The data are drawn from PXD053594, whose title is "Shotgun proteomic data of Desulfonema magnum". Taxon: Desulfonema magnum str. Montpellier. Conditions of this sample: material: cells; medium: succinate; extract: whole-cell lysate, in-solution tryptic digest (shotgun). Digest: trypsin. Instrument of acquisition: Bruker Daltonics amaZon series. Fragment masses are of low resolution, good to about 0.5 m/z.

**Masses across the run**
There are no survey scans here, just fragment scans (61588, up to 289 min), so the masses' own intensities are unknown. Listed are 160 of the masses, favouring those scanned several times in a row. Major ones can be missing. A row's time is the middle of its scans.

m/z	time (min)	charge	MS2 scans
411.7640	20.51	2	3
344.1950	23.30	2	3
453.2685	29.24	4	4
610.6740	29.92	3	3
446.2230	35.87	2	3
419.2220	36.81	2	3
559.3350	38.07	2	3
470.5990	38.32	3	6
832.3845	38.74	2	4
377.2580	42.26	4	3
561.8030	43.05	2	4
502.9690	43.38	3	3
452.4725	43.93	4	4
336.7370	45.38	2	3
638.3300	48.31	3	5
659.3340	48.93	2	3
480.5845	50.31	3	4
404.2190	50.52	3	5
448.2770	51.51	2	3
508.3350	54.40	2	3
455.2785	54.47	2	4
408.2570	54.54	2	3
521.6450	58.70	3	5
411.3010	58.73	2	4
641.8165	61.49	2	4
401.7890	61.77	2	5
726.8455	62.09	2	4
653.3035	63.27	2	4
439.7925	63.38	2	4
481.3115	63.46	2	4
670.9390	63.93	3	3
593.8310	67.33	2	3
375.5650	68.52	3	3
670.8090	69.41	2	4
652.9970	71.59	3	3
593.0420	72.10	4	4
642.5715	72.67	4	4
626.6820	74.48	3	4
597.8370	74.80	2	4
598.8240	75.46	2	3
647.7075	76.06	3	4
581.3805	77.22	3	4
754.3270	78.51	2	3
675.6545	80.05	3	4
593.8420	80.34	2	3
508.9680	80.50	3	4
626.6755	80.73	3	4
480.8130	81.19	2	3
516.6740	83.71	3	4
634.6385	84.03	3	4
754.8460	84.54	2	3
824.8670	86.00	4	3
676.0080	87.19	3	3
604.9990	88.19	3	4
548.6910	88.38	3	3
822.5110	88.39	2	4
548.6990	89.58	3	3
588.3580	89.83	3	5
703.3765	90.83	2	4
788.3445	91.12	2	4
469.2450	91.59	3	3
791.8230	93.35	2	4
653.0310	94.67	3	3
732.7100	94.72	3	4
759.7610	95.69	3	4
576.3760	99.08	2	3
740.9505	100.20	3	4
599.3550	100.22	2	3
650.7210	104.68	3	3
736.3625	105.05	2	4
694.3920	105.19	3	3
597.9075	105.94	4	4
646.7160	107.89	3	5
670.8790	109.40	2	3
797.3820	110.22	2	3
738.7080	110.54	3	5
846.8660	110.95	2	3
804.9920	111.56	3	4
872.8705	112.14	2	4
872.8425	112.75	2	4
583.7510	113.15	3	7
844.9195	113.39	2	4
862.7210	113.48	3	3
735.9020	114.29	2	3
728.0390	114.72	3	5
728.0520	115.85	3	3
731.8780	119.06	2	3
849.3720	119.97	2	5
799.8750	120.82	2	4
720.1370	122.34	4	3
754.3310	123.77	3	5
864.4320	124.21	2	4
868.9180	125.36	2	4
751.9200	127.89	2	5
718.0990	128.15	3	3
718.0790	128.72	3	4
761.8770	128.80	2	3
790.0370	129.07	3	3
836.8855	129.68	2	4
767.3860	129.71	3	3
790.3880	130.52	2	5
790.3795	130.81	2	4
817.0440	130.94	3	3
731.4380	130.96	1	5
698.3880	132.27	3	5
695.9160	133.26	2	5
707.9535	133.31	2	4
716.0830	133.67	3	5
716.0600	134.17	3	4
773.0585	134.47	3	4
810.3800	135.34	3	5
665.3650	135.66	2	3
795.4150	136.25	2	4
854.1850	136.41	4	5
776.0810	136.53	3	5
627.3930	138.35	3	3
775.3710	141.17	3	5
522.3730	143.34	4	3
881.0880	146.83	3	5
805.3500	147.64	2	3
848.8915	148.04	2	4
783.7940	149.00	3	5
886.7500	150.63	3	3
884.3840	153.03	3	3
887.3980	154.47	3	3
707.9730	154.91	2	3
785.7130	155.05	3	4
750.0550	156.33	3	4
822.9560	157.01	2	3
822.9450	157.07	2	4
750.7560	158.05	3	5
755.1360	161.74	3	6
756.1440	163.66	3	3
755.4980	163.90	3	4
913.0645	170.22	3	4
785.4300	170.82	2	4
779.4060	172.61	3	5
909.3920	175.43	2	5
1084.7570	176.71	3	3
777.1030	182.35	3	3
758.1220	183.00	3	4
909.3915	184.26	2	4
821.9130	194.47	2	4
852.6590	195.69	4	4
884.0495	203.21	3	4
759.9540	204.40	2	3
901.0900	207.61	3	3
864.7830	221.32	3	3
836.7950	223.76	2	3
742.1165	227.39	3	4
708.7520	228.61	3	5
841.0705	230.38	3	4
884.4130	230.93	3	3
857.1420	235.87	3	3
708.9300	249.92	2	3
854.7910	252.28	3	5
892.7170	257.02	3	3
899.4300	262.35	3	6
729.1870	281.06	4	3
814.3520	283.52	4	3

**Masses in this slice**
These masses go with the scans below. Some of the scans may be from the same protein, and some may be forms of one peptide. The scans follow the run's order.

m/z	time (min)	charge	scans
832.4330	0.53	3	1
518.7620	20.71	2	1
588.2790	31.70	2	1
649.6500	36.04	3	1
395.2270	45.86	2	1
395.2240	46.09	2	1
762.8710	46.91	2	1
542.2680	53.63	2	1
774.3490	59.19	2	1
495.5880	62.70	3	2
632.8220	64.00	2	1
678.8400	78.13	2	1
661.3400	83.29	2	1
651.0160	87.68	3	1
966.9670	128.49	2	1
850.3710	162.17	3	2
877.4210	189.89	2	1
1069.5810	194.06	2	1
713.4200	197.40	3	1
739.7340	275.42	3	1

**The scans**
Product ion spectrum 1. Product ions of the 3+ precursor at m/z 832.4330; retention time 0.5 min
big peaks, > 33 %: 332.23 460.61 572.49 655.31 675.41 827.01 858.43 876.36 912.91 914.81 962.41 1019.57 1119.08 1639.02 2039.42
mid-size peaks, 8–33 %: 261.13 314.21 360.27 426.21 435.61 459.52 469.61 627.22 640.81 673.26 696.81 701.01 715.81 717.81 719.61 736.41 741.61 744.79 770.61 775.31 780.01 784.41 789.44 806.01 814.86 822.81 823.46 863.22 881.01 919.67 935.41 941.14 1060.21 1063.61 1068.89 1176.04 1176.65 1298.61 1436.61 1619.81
Ions assigned:
814.86  y_14^2
1119.08  y_19^2
627.22  b_11^2
863.22  b_15^2
1060.21  b_18^2 +EHK
426.21  b_4-H2O
962.41  b_8-H2O
Best hit: TRADIYFLEGSPVEFEHKTVR selected as M+1
Probability: 30%
Source protein: Beta-lactamase and rhodanese-like domains-containing protein (dnm_067810, A0A975GRB0), if the peptide is right

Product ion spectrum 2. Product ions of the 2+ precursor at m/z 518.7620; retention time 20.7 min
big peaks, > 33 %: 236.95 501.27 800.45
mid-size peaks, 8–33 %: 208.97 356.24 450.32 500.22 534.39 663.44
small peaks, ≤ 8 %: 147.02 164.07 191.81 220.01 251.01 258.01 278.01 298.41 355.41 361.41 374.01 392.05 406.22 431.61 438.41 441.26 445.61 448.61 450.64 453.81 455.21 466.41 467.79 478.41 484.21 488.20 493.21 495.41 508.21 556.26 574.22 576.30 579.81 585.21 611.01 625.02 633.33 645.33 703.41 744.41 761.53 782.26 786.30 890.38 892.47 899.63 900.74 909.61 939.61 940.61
Ions assigned:
147.02  y_1 +K
278.01  y_2 +M
392.05  y_4 +GG
576.30  y_6 +LA
663.44  y_7 +S
800.45  y_8 +H
450.32  y_9^2 +V
236.95  b_2 +HV
574.22  b_5 +HSL
890.38  b_9
356.24  b_3-H2O
556.26  b_5-H2O
208.97  a_2
Best hit: HVHSLAGGMK
Probability: 99%
Source protein: Beta-lactamase and rhodanese-like domains-containing protein (dnm_067810, A0A975GRB0)

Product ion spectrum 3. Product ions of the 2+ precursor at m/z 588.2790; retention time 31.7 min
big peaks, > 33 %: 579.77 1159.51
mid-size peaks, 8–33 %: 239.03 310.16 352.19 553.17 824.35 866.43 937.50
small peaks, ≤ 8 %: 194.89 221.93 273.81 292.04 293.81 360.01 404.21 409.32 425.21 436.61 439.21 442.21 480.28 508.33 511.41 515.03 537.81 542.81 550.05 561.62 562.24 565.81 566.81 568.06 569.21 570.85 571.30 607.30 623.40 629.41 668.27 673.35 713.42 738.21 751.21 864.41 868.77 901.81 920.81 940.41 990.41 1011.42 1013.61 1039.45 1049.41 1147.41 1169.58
Ions assigned:
310.16  y_2 +YK
425.21  y_3 +D
553.17  y_4 +Q
668.27  y_5 +D
824.35  y_7 +GV
937.50  y_8 +I
537.81  y_9^2 +H
239.03  b_2 +TH
352.19  b_3 +I
508.33  b_5 +GV
623.40  b_6 +D
866.43  b_8 +QD
1011.42  b_9-H2O
579.77  prec-H2O^2
Best hit: THIGVDQDYK
Probability: 99%
Source protein: Carbon monoxide dehydrogenase (cdhA1, A0A975BHE3)

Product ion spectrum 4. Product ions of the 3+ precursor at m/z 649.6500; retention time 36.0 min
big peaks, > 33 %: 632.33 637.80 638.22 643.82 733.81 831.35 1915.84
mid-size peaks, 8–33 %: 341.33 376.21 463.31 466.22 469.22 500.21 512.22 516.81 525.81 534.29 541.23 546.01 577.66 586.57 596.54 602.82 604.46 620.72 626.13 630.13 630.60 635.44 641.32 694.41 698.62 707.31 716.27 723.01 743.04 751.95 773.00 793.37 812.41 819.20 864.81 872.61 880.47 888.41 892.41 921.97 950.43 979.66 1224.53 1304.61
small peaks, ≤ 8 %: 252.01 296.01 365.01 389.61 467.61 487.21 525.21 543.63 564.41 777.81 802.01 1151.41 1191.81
Ions assigned:
376.21  y_3 +TQK
463.31  y_4 +S
635.44  y_6 +TA
793.37  y_8 +SA
880.47  y_9 +S
979.66  y_10 +V
638.22  y_13^2 +ASH
694.41  y_14^2 +L
888.41  y_17^2 +NC[+57.0215]N
577.66  b_11^2
707.31  b_14^2 +SAT
743.04  b_15^2 +A
950.43  b_9-H2O
525.21  b_10-H2O^2
698.62  b_14-H2O^2
733.81  b_15-H2O^2
716.27  a_7
534.29  y_5 or b_10^2
831.35  b_8 or y_16^2
643.82  prec-H2O^3
Best hit: NGNC[+57.0215]NLASHVSSATASTQK
Probability: 99%
Source protein: Uncharacterized protein (dnm_019640, A0A975GLM9)

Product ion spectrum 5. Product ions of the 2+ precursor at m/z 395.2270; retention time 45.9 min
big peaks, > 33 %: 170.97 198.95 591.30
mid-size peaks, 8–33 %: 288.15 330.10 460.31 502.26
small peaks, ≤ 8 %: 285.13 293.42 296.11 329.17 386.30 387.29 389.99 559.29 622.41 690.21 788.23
Ions assigned:
288.15  y_2 +LR
460.31  y_4 +GD
591.30  y_5 +M
296.11  y_5^2
690.21  y_6 +V
198.95  b_2 +VV
330.10  b_3 +M
502.26  b_5 +GD
170.97  a_2
Best hit: VVMGDLR
Probability: 99%
Source protein: Uncharacterized protein (dnm_085790, A0A975BWI1)

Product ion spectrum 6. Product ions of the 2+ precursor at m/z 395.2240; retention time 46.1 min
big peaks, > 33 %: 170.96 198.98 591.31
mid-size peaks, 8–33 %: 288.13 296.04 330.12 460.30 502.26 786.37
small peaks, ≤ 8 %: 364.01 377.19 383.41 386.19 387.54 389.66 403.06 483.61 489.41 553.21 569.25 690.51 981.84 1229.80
The same precursor as scan 5 and at about the same time. Recurring here: scan 5's b_2, b_3, b_5, y_2, y_4, y_5, y_5^2 and y_6.
Ions assigned:
288.13  y_2 +LR
460.30  y_4 +GD
591.31  y_5 +M
296.04  y_5^2
690.51  y_6 +V
198.98  b_2 +VV
330.12  b_3 +M
502.26  b_5 +GD
170.96  a_2
Best hit: VVMGDLR
Probability: 99%
Source protein: Uncharacterized protein (dnm_085790, A0A975BWI1)

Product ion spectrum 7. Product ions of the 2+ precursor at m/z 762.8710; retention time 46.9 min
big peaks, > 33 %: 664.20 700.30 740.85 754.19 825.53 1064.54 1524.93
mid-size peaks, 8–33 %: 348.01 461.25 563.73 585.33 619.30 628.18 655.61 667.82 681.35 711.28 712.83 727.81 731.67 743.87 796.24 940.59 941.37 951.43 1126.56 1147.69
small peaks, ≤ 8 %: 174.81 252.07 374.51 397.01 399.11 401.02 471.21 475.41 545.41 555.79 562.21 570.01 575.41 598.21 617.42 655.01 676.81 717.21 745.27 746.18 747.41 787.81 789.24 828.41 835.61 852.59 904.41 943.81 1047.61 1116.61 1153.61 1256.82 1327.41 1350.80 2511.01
Ions assigned:
461.25  y_4
711.28  y_6 +HI
825.53  y_8 +GG
940.59  y_9 +D
1126.56  y_10 +W
563.73  y_10^2
628.18  y_11^2 +E
664.20  y_12^2 +A
712.83  y_13^2 +P
399.11  b_4
585.33  b_5 +W
700.30  b_6 +D
951.43  b_9 +GGH
1064.54  b_10 +I
1350.80  b_13 +SQA
619.30  y_11-H2O^2
655.01  y_12-H2O^2
252.07  b_3-H2O
796.24  b_8-H2O
754.19  prec-H2O^2
Best hit: TPAEWDGGHISQAR
Probability: 99%
Source protein: Beta-lactamase and rhodanese-like domains-containing protein (dnm_067810, A0A975GRB0)

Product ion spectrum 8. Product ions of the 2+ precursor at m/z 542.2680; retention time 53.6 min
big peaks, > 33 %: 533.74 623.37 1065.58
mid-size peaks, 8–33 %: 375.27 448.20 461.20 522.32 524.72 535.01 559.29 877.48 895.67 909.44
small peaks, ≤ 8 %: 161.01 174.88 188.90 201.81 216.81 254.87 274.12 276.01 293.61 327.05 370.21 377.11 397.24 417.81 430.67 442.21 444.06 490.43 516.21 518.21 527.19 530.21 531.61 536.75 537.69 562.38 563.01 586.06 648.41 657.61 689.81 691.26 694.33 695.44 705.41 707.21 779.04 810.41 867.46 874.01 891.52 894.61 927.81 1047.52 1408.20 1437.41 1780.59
Ions assigned:
274.12  y_2 +VR
375.27  y_3 +T
522.32  y_4 +F
623.37  y_5 +T
694.33  y_6 +A
895.67  y_8 +SN
448.20  y_8^2
276.01  b_3 +GMS
461.20  b_5 +NA
562.38  b_6 +T
810.41  b_8 +FT
909.44  b_9 +V
877.48  y_8-H2O
691.26  b_7-H2O
891.52  b_9-H2O
161.01  a_2
533.74  prec-H2O^2
Best hit: GMSNATFTVR
Probability: 99%
Source protein: Large ribosomal subunit protein bL19 (rplS, A0A975BLA0)

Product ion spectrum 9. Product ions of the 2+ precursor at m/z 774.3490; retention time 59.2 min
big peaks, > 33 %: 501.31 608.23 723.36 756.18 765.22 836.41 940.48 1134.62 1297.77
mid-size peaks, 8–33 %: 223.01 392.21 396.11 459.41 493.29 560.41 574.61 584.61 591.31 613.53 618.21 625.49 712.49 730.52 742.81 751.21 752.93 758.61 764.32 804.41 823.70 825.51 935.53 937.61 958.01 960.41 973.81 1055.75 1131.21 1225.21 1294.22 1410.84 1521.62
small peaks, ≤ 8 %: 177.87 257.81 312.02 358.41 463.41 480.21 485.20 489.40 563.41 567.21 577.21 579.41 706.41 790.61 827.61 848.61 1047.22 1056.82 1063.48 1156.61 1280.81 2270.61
Ions assigned:
392.21  y_3 +C[+57.0215]GR
493.29  y_4 +T
608.23  y_5 +D
723.36  y_6 +D
836.41  y_7 +I
935.53  y_8 +V
1063.48  y_9 +Q
1134.62  y_10 +A
1297.77  y_11 +Y
1410.84  y_12 +I
485.20  b_4
613.53  b_5 +Q
712.49  b_6 +V
825.51  b_7 +I
940.48  b_8 +D
1055.75  b_9 +D
1156.61  b_10 +T
591.31  y_5-NH3
459.41  y_8-H2O^2
765.22  prec-H2O^2
1056.82  b_9 13C
Best hit: HIYAQVIDDTC[+57.0215]GR
Probability: 99%
Source protein: Large ribosomal subunit protein uL18 (rplR, A0A975BHB2)

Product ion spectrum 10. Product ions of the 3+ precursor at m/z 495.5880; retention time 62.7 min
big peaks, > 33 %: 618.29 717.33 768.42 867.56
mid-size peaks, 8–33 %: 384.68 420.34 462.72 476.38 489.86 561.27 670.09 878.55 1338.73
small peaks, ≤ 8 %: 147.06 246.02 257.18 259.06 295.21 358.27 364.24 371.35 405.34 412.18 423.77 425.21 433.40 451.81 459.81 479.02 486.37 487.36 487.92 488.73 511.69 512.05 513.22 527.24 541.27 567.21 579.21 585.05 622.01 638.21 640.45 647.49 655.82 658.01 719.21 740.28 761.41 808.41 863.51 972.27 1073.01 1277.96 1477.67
Ions assigned:
147.06  y_1 +K
561.27  y_5
618.29  y_6 +G
717.33  y_7 +V
423.77  y_8^2 +E
405.34  b_3 +KYI
476.38  b_4 +A
768.42  b_6 +YE
384.68  b_6^2
867.56  b_7 +V
462.72  b_8^2 +G
527.24  b_9^2 +E
585.05  b_10^2 +D
1338.73  b_12 +AV
670.09  b_12^2 or y_12-H2O^2
489.86  prec-H2O^3
Best hit: KYIAYEVGEDAVK
Probability: 99%
Source protein: Uncharacterized protein (dnm_085790, A0A975BWI1)

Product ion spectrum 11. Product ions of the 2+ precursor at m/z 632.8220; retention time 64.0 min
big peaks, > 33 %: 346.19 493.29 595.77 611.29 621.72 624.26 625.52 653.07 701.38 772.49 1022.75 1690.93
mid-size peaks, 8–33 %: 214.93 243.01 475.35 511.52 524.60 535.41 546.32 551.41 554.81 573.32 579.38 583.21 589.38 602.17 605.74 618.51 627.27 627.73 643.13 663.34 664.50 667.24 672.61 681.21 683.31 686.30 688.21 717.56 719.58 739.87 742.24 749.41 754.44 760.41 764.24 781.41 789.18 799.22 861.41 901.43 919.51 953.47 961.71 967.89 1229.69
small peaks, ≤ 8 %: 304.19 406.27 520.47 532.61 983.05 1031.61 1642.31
Ions assigned:
346.19  y_3 +AQK
493.29  y_4 +F
663.34  y_6 +VA
764.24  y_7 +T
1022.75  y_9 +EE
243.01  b_2 +LE
602.17  b_5 +EET
701.38  b_6 +V
772.49  b_7 +A
919.51  b_8 +F
475.35  y_4-H2O
683.31  b_6-H2O
754.44  b_7-H2O
901.43  b_8-H2O
624.26  prec-H2O^2
Best hit: LEEETVAFAQK
Probability: 99%
Source protein: Enoyl-CoA hydratase domain-containing protein 3, mitochondrial (dnm_035630, A0A975BKS0)

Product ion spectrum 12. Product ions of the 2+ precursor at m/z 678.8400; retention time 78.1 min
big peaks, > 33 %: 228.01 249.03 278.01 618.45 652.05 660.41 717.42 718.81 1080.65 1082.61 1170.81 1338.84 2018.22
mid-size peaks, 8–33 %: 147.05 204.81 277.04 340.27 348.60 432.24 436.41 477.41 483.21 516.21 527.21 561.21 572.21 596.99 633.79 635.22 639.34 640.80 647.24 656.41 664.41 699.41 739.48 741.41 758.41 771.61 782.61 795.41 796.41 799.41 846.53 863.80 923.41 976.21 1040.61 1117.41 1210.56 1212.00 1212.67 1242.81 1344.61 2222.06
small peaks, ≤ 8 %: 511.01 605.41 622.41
Against scan 10, the neutral mass is about 128.08 Da lighter. The peaks in common include scan 10's y_1, y_5, y_6 and y_7. Shifted by that mass: scan 10's b_7 to 739.48 (b_6 here), b_12 to 1210.56 (b_11 here).
Ions assigned:
147.05  y_1 +K
432.24  y_4 +DAV
561.21  y_5 +E
618.45  y_6 +G
717.42  y_7 +V
846.53  y_8 +E
1080.65  y_10 +AY
739.48  b_6
1040.61  b_9 +GED
1210.56  b_11 +AV
699.41  y_7-H2O
622.41  b_5-H2O
Best hit: YIAYEVGEDAVK
Probability: 99%
Source protein: Uncharacterized protein (dnm_085790, A0A975BWI1)

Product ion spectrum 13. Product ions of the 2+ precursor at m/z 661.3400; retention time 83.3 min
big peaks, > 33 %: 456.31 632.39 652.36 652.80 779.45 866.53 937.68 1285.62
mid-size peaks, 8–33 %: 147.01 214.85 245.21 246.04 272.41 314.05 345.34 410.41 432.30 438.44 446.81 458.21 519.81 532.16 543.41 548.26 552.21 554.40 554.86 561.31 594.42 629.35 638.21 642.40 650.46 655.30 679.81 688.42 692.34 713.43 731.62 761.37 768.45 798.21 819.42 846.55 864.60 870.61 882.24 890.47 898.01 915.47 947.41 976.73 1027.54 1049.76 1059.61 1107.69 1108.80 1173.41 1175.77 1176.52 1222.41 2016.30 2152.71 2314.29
Ions assigned:
147.01  y_1 +K
246.04  y_2 +V
345.34  y_3 +V
432.30  y_4 +S
561.31  y_5 +E
692.34  y_6 +M
779.45  y_7 +S
866.53  y_8 +S
937.68  y_9 +A
1107.69  y_11 +VA
554.40  y_11^2
314.05  b_3 +TLV
456.31  b_5 +AA
543.41  b_6 +S
761.37  b_8 +SM
890.47  b_9 +E
1175.77  b_12 +SVV
438.44  b_5-H2O
652.36  prec-H2O^2
1108.80  y_11 13C
Best hit: TLVAASSMESVVK
Probability: 99%
Source protein: Large ribosomal subunit protein uL18 (rplR, A0A975BHB2)

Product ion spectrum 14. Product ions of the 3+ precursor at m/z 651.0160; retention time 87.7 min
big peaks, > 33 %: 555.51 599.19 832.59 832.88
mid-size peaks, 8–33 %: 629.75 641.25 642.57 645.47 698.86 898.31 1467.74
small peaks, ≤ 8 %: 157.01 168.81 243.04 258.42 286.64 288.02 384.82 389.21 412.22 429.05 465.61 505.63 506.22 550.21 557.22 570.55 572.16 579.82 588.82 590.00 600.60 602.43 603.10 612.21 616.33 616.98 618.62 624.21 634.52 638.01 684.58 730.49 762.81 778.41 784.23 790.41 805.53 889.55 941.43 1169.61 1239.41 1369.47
Ions assigned:
557.22  y_5
634.52  y_11^2
698.86  y_12^2 +E
1467.74  y_13 +A
784.23  y_14^2 +V
832.88  y_15^2 +P
898.31  y_16^2 +M
599.19  y_16^3
157.01  b_2 +GV
288.02  b_3 +M
941.43  b_9
641.25  b_12-NH3^2
555.51  y_15^3 or b_6
645.47  prec-H2O^3
Best hit: GVMPVAEEKPC[+57.0215]VPEAPLK
Probability: 99%
Source protein: Uncharacterized protein (dnm_059080, A0A975BQJ3)

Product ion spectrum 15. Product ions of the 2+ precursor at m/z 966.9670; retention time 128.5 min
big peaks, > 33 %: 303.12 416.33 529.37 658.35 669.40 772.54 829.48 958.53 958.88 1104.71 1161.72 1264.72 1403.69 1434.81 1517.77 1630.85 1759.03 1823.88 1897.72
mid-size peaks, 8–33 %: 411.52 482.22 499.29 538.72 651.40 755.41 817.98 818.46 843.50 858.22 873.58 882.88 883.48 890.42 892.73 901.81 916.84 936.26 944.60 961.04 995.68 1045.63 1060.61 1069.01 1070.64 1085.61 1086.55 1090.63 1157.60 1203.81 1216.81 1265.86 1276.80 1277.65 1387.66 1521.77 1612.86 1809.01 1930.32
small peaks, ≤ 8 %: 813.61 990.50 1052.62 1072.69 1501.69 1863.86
Ions assigned:
303.12  y_2 +QR
416.33  y_3 +L
529.37  y_4 +I
658.35  y_5 +E
772.54  y_6 +N
843.50  y_7 +A
944.60  y_8 +T
1104.71  y_9 +C[+57.0215]
1264.72  y_10 +C[+57.0215]
1434.81  y_12 +GI
1521.77  y_13 +S
817.98  y_14^2 +L
499.29  b_5
669.40  b_7 +GI
829.48  b_8 +C[+57.0215]
1090.63  b_10 +C[+57.0215]T
1161.72  b_11 +A
1517.77  b_14 +NEI
1630.85  b_15 +L
1759.03  b_16 +Q
755.41  y_6-NH3
1086.55  y_9-H2O
482.22  b_5-NH3
651.40  b_7-H2O
1072.69  b_10-H2O
1387.66  b_13-NH3
1612.86  b_15-H2O
958.88  prec-NH3^2
1265.86  y_10 13C
Best hit: GIQLSGIC[+57.0215]C[+57.0215]TANEILQR
Probability: 99%
Source protein: Carbon monoxide dehydrogenase (cdhA1, A0A975BHE3)

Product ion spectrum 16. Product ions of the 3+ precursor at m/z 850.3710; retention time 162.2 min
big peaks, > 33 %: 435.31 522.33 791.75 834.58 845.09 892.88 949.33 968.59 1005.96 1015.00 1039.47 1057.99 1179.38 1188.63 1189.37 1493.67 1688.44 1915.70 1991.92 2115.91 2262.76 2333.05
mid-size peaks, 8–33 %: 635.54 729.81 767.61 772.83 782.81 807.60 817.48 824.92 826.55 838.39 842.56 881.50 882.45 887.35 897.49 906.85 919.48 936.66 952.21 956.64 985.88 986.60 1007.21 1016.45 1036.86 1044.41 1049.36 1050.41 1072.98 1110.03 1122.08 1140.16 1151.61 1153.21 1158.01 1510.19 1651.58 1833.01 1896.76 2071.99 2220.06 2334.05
Ions assigned:
435.31  y_3 +FIR
522.33  y_4 +S
635.54  y_5 +L
881.50  y_7 +DM
968.59  y_8 +S
1039.47  y_9 +A
985.88  y_17^2
2333.05  y_20 +DFT
791.75  b_14^2
834.58  b_15^2 +S
1057.99  b_19^2
1158.01  y_20-H2O^2
1896.76  b_17-H2O
882.45  y_7 13C
2334.05  y_20 13C
Best hit: TDDFTPHPDSFSYASDMLSFIR
Probability: 90%
Source protein: Methylenetetrahydrofolate reductase (metF, A0A975GSR5)

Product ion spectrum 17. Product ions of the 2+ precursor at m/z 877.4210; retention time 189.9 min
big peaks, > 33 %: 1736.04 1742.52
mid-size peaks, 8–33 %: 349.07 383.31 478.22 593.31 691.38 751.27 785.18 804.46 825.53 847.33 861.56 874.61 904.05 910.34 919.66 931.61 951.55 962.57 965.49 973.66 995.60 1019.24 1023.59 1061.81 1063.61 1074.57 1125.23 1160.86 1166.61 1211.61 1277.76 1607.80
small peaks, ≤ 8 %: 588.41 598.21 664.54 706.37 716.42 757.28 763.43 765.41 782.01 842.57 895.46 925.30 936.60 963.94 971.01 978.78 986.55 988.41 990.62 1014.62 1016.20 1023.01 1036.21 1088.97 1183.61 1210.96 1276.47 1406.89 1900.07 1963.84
Ions assigned:
349.07  y_3 +MAK
478.22  y_4 +E
593.31  y_5 +D
706.37  y_6 +L
1063.61  y_9 +LDE
691.38  b_6
804.46  b_7 +L
919.66  b_8 +D
1607.80  b_14
Best hit: IAVMEFLDELDEMAK
Probability: 99%
Source protein: Shikimate dehydrogenase (NADP(+)) (aroE2, A0A975BM71)

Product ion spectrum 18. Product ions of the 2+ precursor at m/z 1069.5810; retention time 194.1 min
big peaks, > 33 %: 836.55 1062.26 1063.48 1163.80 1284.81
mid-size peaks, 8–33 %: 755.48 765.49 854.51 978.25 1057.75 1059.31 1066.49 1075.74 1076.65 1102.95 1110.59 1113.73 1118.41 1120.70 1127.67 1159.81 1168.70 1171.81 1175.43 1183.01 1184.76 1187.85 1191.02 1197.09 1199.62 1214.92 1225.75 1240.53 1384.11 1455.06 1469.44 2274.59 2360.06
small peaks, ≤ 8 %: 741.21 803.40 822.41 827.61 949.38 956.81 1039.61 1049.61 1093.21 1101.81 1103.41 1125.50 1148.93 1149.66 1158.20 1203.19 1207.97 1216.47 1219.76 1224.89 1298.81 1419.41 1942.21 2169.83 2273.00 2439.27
Ions assigned:
803.40  y_8
1187.85  y_12
1284.81  y_13 +P
1384.11  y_14 +V
1455.06  y_15 +A
755.48  b_8
854.51  b_9 +V
1163.80  b_12 +PIV
1057.75  y_11-NH3
836.55  b_9-H2O
Best hit: EGIASILAVPIVTAGNVVGAMR
Probability: 90%
Source protein: GAF domain-containing protein (dnm_049550, A0A975BPD6)

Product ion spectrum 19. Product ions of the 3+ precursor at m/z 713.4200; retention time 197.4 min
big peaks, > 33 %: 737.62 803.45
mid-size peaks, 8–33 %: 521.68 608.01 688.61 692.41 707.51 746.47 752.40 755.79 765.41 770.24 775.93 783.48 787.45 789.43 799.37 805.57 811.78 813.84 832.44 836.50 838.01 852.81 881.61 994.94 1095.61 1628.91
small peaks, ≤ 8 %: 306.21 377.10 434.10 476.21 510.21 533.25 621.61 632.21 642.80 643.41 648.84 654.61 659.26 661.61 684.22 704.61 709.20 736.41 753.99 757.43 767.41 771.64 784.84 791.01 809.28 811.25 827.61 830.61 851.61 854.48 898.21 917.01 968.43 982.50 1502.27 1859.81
Ions assigned:
306.21  y_2 +MR
377.10  y_3 +A
434.10  y_4 +G
533.25  y_5 +V
632.21  y_6 +V
746.47  y_7 +N
803.45  y_8 +G
642.80  y_13^2
692.41  y_14^2 +V
784.84  y_16^2 +LA
854.48  b_9
753.99  b_16^2
852.81  b_18^2 +VV
881.61  b_19^2 +G
917.01  b_20^2 +A
982.50  b_21^2 +M
737.62  b_8-H2O
836.50  b_9-H2O
775.93  y_16-NH3^2 or y_16-H2O^2
832.44  y_17-NH3^2 or y_17-H2O^2
707.51  prec-H2O^3
Best hit: EGIASILAVPIVTAGNVVGAMR
Probability: 99%
Source protein: GAF domain-containing protein (dnm_049550, A0A975BPD6)

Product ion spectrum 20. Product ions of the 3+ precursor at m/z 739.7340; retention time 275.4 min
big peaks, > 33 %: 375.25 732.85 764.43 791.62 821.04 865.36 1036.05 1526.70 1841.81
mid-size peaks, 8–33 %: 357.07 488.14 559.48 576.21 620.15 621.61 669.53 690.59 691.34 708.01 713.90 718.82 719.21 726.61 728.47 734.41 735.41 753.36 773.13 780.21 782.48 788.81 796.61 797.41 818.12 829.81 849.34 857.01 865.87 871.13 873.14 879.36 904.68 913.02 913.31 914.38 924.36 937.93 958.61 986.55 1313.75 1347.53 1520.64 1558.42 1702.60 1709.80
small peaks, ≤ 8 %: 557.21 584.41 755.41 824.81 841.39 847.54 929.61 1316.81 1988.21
Ions assigned:
375.25  y_3 +EVK
559.48  y_5 +AL
690.59  y_6 +M
791.62  y_7 +T
904.68  y_8 +I
718.82  y_13^2
824.81  y_15^2 +VL
669.53  b_6
782.48  b_7 +L
557.21  b_10^2 +MTV
1313.75  b_12 +EA
713.90  b_13^2 +I
764.43  b_14^2 +T
829.81  b_15^2 +M
865.36  b_16^2 +A
1036.05  b_19^2 +LEV
958.61  y_9-NH3
929.61  y_17-H2O^2
1988.21  y_18-NH3
755.41  b_14-H2O^2
821.04  b_15-H2O^2
913.02  b_17-H2O^2
488.14  y_4 or y_9^2
986.55  b_18^2 or a_9
Best hit: DPEEVVLMTVEAITMALEVK
Probability: 99%
Source protein: GAF domain-containing protein (dnm_049550, A0A975BPD6)

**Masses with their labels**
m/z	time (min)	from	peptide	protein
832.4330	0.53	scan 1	TRADIYFLEGSPVEFEHKTVR selected as M+1 (only a guess)	Beta-lactamase and rhodanese-like domains-containing protein (A0A975GRB0), if the peptide is right
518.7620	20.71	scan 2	HVHSLAGGMK	Beta-lactamase and rhodanese-like domains-containing protein (A0A975GRB0)
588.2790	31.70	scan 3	THIGVDQDYK	cdhA1
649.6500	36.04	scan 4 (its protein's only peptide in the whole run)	NGNC[+57.0215]NLASHVSSATASTQK	Uncharacterized protein (A0A975GLM9) (rests on one peptide)
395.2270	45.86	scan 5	VVMGDLR	Uncharacterized protein (A0A975BWI1)
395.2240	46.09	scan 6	VVMGDLR	Uncharacterized protein (A0A975BWI1)
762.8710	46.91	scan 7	TPAEWDGGHISQAR	Beta-lactamase and rhodanese-like domains-containing protein (A0A975GRB0)
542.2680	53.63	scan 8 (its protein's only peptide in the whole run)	GMSNATFTVR	rplS (rests on one peptide)
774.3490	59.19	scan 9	HIYAQVIDDTC[+57.0215]GR	rplR
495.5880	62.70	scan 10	KYIAYEVGEDAVK	Uncharacterized protein (A0A975BWI1)
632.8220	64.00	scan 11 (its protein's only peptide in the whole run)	LEEETVAFAQK	Enoyl-CoA hydratase domain-containing protein 3, mitochondrial (A0A975BKS0) (rests on one peptide)
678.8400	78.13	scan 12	YIAYEVGEDAVK	Uncharacterized protein (A0A975BWI1)
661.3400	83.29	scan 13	TLVAASSMESVVK	rplR
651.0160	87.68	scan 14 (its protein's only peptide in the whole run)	GVMPVAEEKPC[+57.0215]VPEAPLK	Uncharacterized protein (A0A975BQJ3) (rests on one peptide)
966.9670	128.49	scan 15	GIQLSGIC[+57.0215]C[+57.0215]TANEILQR	cdhA1
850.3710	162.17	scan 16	TDDFTPHPDSFSYASDMLSFIR	metF
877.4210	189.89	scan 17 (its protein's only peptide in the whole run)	IAVMEFLDELDEMAK	aroE2 (rests on one peptide)
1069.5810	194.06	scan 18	EGIASILAVPIVTAGNVVGAMR	GAF domain-containing protein (A0A975BPD6)
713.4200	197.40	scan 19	EGIASILAVPIVTAGNVVGAMR	GAF domain-containing protein (A0A975BPD6)
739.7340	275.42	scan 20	DPEEVVLMTVEAITMALEVK	GAF domain-containing protein (A0A975BPD6)

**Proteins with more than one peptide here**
- Scans 2 and 7: 2 peptides of Beta-lactamase and rhodanese-like domains-containing protein (dnm_067810, A0A975GRB0). These scans cover residues 380-393 and 437-446 of its 456 residues. Scan 1 may belong here too.
- Scans 3 and 15: 2 peptides of Carbon monoxide dehydrogenase (cdhA1, A0A975BHE3). These scans cover residues 222-231 and 315-331 of its 675 residues.
- Scans 5, 6, 10 and 12: 3 peptides of Uncharacterized protein (dnm_085790, A0A975BWI1). These scans cover residues 38-50 and 59-65 of its 97 residues.
- Scans 9 and 13: 2 peptides of Large ribosomal subunit protein uL18 (rplR, A0A975BHB2). These scans cover residues 39-64 of its 148 residues.
- Scans 18, 19 and 20: 2 peptides of GAF domain-containing protein (dnm_049550, A0A975BPD6). These scans cover residues 23-42 and 109-130 of its 208 residues.